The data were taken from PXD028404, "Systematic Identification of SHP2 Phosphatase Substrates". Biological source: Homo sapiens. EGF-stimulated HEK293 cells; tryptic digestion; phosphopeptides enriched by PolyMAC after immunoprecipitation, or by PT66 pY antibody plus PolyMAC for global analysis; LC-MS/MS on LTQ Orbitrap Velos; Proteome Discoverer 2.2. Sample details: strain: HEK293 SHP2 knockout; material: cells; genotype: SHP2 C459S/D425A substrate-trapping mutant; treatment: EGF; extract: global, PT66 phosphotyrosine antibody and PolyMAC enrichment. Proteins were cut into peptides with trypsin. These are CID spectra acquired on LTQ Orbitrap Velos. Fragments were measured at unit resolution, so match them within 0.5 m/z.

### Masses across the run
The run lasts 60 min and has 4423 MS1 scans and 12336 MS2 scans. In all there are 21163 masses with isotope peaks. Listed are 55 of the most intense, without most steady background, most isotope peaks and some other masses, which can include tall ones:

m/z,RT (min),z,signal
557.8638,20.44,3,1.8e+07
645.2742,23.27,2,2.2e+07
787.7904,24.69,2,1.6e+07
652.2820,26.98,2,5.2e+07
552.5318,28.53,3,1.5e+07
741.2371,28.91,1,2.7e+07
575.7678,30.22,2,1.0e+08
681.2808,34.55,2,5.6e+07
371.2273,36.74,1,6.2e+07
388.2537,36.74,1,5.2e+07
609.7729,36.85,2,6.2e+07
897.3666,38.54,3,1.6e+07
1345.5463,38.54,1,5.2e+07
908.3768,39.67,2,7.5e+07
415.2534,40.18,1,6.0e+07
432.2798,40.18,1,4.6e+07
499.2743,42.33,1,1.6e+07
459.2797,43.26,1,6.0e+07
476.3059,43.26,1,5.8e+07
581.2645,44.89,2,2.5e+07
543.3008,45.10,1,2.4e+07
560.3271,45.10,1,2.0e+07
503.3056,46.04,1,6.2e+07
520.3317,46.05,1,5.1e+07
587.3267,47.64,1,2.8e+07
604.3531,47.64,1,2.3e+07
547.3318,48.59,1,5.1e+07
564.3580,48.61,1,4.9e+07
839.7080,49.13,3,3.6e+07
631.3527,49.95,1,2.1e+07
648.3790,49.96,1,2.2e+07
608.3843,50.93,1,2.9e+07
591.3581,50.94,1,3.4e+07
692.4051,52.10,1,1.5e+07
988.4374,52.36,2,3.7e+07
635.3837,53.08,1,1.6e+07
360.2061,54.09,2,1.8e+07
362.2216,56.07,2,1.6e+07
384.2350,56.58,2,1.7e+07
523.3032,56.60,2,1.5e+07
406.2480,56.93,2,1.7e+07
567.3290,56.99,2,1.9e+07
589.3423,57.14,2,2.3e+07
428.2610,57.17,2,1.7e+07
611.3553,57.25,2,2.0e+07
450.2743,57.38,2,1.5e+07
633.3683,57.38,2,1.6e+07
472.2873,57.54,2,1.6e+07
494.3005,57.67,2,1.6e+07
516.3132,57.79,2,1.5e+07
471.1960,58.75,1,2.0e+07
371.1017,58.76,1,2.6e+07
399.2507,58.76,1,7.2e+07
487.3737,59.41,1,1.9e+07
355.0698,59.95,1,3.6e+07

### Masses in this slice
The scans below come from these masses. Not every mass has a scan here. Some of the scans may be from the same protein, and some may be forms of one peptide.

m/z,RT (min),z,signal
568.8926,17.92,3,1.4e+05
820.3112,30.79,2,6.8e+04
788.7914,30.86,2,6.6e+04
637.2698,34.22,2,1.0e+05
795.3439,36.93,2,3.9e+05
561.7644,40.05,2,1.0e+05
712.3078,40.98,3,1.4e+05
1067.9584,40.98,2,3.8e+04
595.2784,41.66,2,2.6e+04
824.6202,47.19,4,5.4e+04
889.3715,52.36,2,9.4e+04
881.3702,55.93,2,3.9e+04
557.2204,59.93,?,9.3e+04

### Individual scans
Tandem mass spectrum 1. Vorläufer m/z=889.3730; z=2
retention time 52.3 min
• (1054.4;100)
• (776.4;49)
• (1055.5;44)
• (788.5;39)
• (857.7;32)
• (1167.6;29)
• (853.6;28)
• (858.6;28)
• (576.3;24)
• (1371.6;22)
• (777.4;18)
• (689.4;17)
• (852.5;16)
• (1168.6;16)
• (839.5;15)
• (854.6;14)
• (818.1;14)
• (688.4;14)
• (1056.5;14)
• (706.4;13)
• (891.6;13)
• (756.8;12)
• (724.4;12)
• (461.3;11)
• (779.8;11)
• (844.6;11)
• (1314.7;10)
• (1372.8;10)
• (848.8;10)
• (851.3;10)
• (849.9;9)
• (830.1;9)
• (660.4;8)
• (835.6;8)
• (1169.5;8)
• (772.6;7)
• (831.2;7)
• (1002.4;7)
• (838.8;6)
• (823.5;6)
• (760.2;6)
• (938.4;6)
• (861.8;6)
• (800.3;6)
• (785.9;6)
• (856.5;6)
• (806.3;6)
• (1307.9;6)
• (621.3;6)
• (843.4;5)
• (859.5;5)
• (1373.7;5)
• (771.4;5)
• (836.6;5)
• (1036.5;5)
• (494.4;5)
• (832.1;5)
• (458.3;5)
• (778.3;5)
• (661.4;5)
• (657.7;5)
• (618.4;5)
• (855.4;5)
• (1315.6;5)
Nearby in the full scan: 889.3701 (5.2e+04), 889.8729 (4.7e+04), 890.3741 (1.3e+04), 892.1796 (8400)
Putative peptide: TTGFGM[Oxidation]IYDSLDY[Phospho]AK
Est. probability: 99%
Could also be: none
From: Small ribosomal subunit protein eS24 (RPS24, P62847)
Fragment annotation: {"461.3": "y3", "576.3": "y4", "689.4": "y5", "706.4": "b7-H2O", "724.4": "b7", "776.4": "y6", "777.4": "y6 M+1", "788.5": "y13²⁺", "830.1": "y14-H2O²⁺", "1002.4": "b9", "1036.5": "y8-H2O", "1054.4": "y8", "1055.5": "y8 M+1", "1167.6": "y9", "1168.6": "y9 M+1", "1314.7": "y10", "1315.6": "y10 M+1", "1371.6": "y11", "1372.8": "y11 M+1"}

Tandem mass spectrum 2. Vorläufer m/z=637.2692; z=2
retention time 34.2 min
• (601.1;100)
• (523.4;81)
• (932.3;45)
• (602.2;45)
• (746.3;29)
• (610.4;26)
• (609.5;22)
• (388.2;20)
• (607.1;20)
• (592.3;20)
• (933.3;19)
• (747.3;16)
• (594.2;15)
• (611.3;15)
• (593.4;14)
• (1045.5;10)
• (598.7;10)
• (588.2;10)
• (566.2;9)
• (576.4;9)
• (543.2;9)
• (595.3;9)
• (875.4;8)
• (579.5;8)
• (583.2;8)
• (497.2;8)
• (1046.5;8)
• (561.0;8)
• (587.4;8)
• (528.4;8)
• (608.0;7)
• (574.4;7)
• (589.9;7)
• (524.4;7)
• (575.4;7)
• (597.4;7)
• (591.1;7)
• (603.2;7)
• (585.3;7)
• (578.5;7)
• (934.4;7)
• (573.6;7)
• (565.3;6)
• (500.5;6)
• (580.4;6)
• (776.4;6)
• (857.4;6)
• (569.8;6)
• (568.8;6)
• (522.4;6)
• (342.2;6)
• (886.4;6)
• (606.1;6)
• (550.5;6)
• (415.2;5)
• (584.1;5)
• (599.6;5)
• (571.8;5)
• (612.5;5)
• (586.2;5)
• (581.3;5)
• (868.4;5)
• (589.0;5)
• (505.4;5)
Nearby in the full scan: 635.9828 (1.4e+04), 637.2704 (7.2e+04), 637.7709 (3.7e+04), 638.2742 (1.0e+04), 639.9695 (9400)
Putative peptide: LDLGEDY[Phospho]PSGK
Est. probability: 99%
Could also be: none
From: ATP-dependent RNA helicase DHX15 (DHX15, O43143)
Fragment annotation: {"342.2": "b3", "388.2": "y4", "523.4": "y9²⁺", "528.4": "b5", "746.3": "y6", "747.3": "y6 M+1", "857.4": "y7-H2O", "875.4": "y7", "886.4": "b7", "932.3": "y8", "933.3": "y8 M+1", "1045.5": "y9", "1046.5": "y9 M+1"}

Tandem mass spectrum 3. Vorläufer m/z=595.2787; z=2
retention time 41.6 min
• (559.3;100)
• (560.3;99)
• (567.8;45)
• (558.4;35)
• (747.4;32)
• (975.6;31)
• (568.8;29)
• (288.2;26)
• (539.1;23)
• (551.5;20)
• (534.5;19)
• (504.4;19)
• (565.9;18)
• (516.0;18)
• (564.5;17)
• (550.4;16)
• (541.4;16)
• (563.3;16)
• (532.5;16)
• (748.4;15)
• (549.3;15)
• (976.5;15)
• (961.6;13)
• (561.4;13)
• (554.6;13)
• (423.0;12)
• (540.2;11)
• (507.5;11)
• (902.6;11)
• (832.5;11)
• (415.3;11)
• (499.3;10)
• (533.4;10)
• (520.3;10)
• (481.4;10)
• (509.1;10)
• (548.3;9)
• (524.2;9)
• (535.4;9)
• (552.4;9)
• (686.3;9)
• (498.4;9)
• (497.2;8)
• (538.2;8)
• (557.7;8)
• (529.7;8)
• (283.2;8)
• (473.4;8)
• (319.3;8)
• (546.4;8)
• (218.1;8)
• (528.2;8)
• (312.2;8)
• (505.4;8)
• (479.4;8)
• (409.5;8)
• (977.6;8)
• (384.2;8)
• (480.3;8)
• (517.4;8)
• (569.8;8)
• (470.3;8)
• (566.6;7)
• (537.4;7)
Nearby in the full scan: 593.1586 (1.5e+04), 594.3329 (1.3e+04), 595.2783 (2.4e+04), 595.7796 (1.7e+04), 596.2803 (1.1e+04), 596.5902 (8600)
Putative peptide: ITDLY[Phospho]TDLR
Est. probability: 90%
Could also be: none
From: Spectrin beta chain, non-erythrocytic 1 (SPTBN1, Q01082)
Fragment annotation: {"288.2": "y2", "312.2": "b3-H2O", "479.4": "y7-H2O²⁺", "504.4": "y4", "505.4": "y4 M+1", "539.1": "y8²⁺", "686.3": "b5", "747.4": "y5", "748.4": "y5 M+1", "902.6": "b7", "975.6": "y7", "976.5": "y7 M+1"}

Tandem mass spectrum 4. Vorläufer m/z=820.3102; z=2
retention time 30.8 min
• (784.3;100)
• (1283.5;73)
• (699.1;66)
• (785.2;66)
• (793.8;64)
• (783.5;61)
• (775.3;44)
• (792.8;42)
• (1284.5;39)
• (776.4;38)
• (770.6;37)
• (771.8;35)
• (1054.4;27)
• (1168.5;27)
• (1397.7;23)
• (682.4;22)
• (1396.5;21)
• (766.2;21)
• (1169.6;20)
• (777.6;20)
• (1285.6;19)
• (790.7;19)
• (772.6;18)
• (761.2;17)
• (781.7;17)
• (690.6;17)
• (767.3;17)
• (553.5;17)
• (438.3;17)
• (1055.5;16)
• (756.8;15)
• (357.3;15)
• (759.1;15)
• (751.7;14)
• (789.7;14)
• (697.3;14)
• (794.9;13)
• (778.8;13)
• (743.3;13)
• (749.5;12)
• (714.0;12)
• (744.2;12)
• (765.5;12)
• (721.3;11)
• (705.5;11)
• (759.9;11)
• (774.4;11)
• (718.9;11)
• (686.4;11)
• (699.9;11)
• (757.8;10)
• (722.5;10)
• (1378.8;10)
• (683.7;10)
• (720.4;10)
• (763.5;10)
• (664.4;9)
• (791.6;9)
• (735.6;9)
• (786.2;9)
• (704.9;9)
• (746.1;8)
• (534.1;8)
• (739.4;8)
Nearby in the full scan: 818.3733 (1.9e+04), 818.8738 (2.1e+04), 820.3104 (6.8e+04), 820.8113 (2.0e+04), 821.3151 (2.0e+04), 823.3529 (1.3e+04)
Putative peptide: NEIDNY[Phospho]EEDYQK
Est. probability: 99%
Could also be: none
From: Spectrin beta chain, non-erythrocytic 1 (SPTBN1, Q01082)
Fragment annotation: {"357.3": "b3", "438.3": "y3", "553.5": "y4", "664.4": "y5-H2O", "682.4": "y5", "699.1": "y10²⁺", "763.5": "y11²⁺", "1054.4": "y7", "1055.5": "y7 M+1", "1168.5": "y8", "1169.6": "y8 M+1", "1283.5": "y9", "1284.5": "y9 M+1", "1396.5": "y10", "1397.7": "y10 M+1"}

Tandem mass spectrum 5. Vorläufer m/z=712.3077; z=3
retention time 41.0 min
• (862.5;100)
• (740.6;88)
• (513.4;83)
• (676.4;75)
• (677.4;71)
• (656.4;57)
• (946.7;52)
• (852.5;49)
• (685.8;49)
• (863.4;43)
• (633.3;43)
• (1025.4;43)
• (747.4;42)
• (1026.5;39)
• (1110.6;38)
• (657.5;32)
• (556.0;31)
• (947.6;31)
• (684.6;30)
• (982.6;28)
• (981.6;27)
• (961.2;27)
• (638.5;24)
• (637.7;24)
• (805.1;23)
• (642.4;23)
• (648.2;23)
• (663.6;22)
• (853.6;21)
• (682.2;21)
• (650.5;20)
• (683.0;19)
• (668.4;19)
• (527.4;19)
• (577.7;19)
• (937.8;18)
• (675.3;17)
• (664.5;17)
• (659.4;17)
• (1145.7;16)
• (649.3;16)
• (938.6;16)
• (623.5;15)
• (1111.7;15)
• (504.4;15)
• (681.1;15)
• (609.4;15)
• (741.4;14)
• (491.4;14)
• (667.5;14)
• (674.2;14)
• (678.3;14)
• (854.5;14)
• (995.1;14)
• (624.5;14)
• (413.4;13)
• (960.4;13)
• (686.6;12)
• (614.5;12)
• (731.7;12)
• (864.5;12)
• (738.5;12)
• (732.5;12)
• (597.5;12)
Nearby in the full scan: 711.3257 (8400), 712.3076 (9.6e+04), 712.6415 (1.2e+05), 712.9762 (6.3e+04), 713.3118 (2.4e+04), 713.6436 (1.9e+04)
Putative peptide: DKPSVEPVEEYDY[Phospho]EDLK
Est. probability: 90%
Could also be: DKPSVEPVEEY[Phospho]DYEDLK - 10%
From: HBS1-like protein (HBS1L, Q9Y450)
Fragment annotation, assuming the first: {"491.4": "b9²⁺", "504.4": "y4", "513.4": "y7²⁺", "527.4": "b5", "556.0": "b10²⁺", "577.7": "y8²⁺", "637.7": "b11²⁺", "642.4": "y9²⁺", "656.4": "b6", "657.5": "b6 M+1", "740.6": "y11²⁺", "747.4": "y5", "805.1": "y12²⁺", "852.5": "b8", "853.6": "b8 M+1", "862.5": "y6", "863.4": "y6 M+1", "946.7": "y15²⁺", "981.6": "b9", "995.1": "b16²⁺", "1025.4": "y7", "1110.6": "b10", "1111.7": "b10 M+1"}

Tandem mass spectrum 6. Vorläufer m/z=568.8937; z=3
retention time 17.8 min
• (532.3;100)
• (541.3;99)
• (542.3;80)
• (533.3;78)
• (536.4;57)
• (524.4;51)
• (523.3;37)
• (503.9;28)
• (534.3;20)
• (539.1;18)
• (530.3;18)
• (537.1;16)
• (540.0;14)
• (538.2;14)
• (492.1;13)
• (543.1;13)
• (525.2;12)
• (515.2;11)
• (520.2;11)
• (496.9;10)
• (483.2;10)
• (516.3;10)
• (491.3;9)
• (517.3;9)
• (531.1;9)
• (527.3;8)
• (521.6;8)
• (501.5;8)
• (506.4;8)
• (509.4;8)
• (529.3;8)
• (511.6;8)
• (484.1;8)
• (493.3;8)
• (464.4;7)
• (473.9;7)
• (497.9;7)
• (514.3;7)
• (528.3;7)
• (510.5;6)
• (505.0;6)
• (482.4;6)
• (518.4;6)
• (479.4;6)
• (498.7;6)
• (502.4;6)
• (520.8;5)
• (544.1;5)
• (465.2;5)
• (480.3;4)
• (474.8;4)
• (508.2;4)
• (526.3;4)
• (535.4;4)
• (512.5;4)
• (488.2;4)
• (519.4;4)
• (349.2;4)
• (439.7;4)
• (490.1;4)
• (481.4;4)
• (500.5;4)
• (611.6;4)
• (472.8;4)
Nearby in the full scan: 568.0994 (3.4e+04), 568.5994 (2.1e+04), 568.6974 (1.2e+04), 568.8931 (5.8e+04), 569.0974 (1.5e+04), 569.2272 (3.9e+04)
Putative peptide: HEVSAST[Phospho]QST[Phospho]PASSR
Est. probability: 35%
Could also be: HEVSASTQS[Phospho]T[Phospho]PASSR - 15%; HEVSAST[Phospho]QS[Phospho]TPASSR - 10%; HEVSAS[Phospho]TQST[Phospho]PASSR - 10%; other - 30%
From: Spectrin beta chain, non-erythrocytic 1 (SPTBN1, Q01082), if the peptide is right
Fragment annotation, assuming the first: {"349.2": "y3", "524.4": "b5", "525.2": "b5 M+1", "536.4": "p-H3PO4³⁺"}

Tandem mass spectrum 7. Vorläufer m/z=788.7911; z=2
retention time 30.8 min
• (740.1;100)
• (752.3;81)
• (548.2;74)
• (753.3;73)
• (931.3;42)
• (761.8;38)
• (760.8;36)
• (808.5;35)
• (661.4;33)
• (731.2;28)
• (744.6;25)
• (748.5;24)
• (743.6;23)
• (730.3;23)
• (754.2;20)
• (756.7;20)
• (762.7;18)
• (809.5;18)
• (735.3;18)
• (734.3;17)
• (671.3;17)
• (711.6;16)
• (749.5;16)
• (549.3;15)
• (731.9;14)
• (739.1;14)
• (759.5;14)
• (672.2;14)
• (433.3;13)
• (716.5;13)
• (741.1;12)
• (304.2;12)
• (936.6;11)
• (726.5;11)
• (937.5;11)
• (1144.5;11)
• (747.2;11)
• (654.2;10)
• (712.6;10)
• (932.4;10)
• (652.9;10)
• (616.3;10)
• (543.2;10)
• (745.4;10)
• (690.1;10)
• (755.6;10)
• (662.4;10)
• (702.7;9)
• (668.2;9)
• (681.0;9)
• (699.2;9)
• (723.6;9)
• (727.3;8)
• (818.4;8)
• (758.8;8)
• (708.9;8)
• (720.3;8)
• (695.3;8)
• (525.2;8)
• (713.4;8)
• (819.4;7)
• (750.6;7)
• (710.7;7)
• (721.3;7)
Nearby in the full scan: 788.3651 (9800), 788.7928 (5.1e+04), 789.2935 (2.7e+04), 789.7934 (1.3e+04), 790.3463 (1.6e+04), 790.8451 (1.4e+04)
Putative peptide: no reliable match

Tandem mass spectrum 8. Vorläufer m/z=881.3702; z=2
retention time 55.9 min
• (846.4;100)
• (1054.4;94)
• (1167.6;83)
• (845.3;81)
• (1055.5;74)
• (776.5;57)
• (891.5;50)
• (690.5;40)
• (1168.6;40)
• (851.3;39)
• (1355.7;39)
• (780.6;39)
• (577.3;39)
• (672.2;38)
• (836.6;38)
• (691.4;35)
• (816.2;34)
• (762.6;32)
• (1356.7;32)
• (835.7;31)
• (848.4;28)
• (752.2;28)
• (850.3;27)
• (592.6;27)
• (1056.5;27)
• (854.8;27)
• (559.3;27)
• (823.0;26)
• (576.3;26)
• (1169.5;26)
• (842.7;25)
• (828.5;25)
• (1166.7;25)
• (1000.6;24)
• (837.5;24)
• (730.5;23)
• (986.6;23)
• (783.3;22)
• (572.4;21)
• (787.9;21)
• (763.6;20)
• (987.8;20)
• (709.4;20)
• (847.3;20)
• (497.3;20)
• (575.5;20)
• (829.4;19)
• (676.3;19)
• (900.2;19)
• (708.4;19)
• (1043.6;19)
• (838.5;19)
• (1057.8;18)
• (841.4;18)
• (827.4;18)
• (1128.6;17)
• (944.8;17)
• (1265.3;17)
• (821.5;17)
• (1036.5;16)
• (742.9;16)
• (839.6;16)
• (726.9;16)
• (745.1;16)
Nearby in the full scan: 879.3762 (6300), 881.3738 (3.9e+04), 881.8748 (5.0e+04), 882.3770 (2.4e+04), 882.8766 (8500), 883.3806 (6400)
Against scan 1, the neutral mass is about 16.01 Da lighter. Shared peaks include scan 1's y4, y6, y8 and y9. Moved by the same mass, divided by the ion's charge: that scan's b7 to 708.4, b9 to 986.6, y11 to 1355.7, y13²⁺ to 780.6.
Putative peptide: TTGFGMIYDSLDY[Phospho]AK
Est. probability: 99%
Could also be: none
From: Small ribosomal subunit protein eS24 (RPS24, P62847)
Fragment annotation: {"559.3": "y4-NH3", "576.3": "y4", "577.3": "b6-H2O", "690.5": "b7-H2O", "708.4": "b7", "752.2": "y12²⁺", "776.5": "y6", "780.6": "y13²⁺", "891.5": "y7", "986.6": "b9", "1036.5": "y8-H2O", "1054.4": "y8", "1055.5": "y8 M+1", "1167.6": "y9", "1168.6": "y9 M+1", "1355.7": "y11", "1356.7": "y11 M+1"}

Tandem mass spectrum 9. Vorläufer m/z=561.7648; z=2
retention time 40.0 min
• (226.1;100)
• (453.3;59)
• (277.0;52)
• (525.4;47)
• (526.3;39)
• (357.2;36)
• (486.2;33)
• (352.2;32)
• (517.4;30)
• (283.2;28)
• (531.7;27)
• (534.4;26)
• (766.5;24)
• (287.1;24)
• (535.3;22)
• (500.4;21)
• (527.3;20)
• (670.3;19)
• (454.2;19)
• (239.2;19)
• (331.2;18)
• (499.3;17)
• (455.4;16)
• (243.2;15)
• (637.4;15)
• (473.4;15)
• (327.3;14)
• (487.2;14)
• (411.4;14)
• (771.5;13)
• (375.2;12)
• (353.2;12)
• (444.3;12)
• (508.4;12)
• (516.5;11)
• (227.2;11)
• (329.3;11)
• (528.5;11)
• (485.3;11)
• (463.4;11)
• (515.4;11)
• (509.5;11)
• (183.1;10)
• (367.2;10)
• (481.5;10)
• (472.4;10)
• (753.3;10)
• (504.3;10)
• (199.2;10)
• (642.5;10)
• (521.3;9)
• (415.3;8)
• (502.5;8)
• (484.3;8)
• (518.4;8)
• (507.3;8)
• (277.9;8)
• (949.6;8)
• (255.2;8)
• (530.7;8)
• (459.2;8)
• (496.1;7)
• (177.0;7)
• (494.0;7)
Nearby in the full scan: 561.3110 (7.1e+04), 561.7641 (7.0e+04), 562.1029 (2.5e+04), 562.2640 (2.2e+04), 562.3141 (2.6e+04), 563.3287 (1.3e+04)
Putative peptide: LY[Phospho]EALTPVH
Est. probability: 99%
Could also be: none
From: Cleavage and polyadenylation specificity factor subunit 3 (CPSF3, Q9UKF6)
Fragment annotation: {"255.2": "y2", "352.2": "y3", "357.2": "b2", "453.3": "y4", "454.2": "y4 M+1", "486.2": "b3", "487.2": "b3 M+1", "637.4": "y6", "670.3": "b5", "753.3": "b6-H2O", "766.5": "y7", "771.5": "b6", "949.6": "b8-H2O"}

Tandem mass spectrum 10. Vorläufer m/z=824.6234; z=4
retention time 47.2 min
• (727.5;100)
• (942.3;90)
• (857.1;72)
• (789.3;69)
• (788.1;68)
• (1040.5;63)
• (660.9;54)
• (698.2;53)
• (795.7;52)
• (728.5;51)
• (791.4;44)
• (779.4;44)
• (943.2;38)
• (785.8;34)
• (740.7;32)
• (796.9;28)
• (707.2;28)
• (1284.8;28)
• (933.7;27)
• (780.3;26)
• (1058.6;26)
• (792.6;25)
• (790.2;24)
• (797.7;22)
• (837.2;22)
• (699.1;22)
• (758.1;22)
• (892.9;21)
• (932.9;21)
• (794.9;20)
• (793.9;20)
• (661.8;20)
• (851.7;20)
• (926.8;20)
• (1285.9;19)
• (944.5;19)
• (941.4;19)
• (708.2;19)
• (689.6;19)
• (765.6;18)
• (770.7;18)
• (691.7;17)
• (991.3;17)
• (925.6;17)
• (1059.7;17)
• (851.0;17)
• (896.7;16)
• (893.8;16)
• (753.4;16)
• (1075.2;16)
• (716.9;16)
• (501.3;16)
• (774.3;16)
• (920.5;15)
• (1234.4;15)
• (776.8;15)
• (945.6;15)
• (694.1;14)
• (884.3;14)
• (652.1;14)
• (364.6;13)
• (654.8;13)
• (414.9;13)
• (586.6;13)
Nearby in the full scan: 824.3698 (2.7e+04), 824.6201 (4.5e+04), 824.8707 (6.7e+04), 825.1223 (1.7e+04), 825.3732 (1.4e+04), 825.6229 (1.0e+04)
Putative peptide: VDGETASDSESRAES[Phospho]APLPVSADDTPEVLNR via the M+1 peak
Est. probability: 20%
Could also be: VDGETAS[Phospho]DSESRAESAPLPVSADDTPEVLNR via the M+1 peak - 20%; VDGETASDSES[Phospho]RAESAPLPVSADDTPEVLNR via the M+1 peak - 15%; VDGETASDS[Phospho]ESRAESAPLPVSADDTPEVLNR via the M+1 peak - 10%; other - 35%
From: Phosphatidate cytidylyltransferase 2 (CDS2, O95674), if the peptide is right
Fragment annotation, assuming the first: {"414.9": "y7²⁺", "501.3": "y4", "727.5": "y6", "728.5": "y6 M+1", "788.1": "b16-H3PO4²⁺", "837.2": "b16²⁺", "892.9": "b18-H3PO4²⁺", "942.3": "b18²⁺", "991.3": "b20-H3PO4²⁺ or b10", "1058.6": "y9", "1059.7": "y9 M+1", "1234.4": "b24²⁺ or b12", "1284.8": "b25²⁺"}

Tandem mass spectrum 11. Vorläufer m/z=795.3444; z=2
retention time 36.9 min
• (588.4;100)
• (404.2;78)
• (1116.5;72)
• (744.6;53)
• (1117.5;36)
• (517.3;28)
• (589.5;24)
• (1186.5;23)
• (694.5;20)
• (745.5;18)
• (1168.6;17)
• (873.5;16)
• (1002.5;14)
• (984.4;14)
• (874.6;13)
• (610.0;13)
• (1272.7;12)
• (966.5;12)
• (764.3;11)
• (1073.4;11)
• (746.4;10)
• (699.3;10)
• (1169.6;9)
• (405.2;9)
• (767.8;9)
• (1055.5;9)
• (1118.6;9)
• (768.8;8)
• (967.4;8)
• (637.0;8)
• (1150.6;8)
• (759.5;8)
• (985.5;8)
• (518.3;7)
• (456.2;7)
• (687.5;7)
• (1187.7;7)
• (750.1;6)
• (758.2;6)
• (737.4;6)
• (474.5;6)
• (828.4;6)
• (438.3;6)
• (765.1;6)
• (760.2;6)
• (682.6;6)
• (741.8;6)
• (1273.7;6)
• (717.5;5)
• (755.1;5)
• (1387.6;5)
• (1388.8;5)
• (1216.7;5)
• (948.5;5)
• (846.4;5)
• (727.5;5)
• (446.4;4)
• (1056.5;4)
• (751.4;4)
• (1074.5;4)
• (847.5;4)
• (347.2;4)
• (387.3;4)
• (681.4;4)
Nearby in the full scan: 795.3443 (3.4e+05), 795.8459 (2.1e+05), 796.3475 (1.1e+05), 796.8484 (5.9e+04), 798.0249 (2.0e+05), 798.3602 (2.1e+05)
Putative peptide: TTDGVY[Phospho]EGVAIGGDR
Est. probability: 99%
Could also be: none
From: ATP-citrate synthase (ACLY, P53396)
Fragment annotation: {"387.3": "y4-NH3", "404.2": "y4", "405.2": "y4 M+1", "446.4": "a5", "456.2": "b5-H2O", "517.3": "y5", "518.3": "y5 M+1", "588.4": "y6", "589.5": "y6 M+1", "637.0": "y12²⁺", "687.5": "y7", "694.5": "y13²⁺", "699.3": "b6-H2O", "727.5": "y8-NH3", "744.6": "y8", "745.5": "y8 M+1", "828.4": "b7-H2O", "846.4": "b7", "873.5": "y9", "984.4": "b9-H2O", "985.5": "b9-H2O M+1", "1002.5": "b9", "1055.5": "b10-H2O", "1056.5": "b10-H2O M+1", "1073.4": "b10", "1074.5": "b10 M+1", "1116.5": "y10", "1117.5": "y10 M+1", "1168.6": "b11-H2O", "1169.6": "b11-H2O M+1", "1186.5": "b11", "1187.7": "b11 M+1", "1272.7": "y12", "1273.7": "y12 M+1"}

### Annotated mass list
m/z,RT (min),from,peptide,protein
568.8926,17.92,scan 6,HEVSAST[Phospho]QST[Phospho]PASSR (only a guess),"SPTBN1, if the peptide is right"
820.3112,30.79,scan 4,NEIDNY[Phospho]EEDYQK,SPTBN1
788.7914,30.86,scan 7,unassigned,-
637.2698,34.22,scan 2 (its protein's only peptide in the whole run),LDLGEDY[Phospho]PSGK,DHX15 (rests on one peptide)
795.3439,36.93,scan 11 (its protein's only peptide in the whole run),TTDGVY[Phospho]EGVAIGGDR,ACLY (rests on one peptide)
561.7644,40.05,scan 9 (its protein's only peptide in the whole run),LY[Phospho]EALTPVH,CPSF3 (rests on one peptide)
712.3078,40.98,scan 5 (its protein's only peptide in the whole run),DKPSVEPVEEYDY[Phospho]EDLK (site uncertain),HBS1L (rests on one peptide)
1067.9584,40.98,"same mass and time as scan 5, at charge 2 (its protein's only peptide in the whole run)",DKPSVEPVEEYDY[Phospho]EDLK (site uncertain),HBS1L (rests on one peptide)
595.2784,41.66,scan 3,ITDLY[Phospho]TDLR,SPTBN1
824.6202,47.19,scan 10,VDGETASDSESRAES[Phospho]APLPVSADDTPEVLNR via the M+1 peak (only a guess),"CDS2, if the peptide is right"
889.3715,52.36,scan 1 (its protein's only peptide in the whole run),TTGFGM[Oxidation]IYDSLDY[Phospho]AK,RPS24 (rests on one peptide)
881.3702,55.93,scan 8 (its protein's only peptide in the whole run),TTGFGMIYDSLDY[Phospho]AK,RPS24 (rests on one peptide)
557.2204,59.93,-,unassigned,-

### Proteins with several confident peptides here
- Scans 3 and 4: 2 peptides of Spectrin beta chain, non-erythrocytic 1 (SPTBN1, Q01082). These scans cover residues 75-83 and 1109-1120 of its 2364 residues. Scan 6 may belong here too.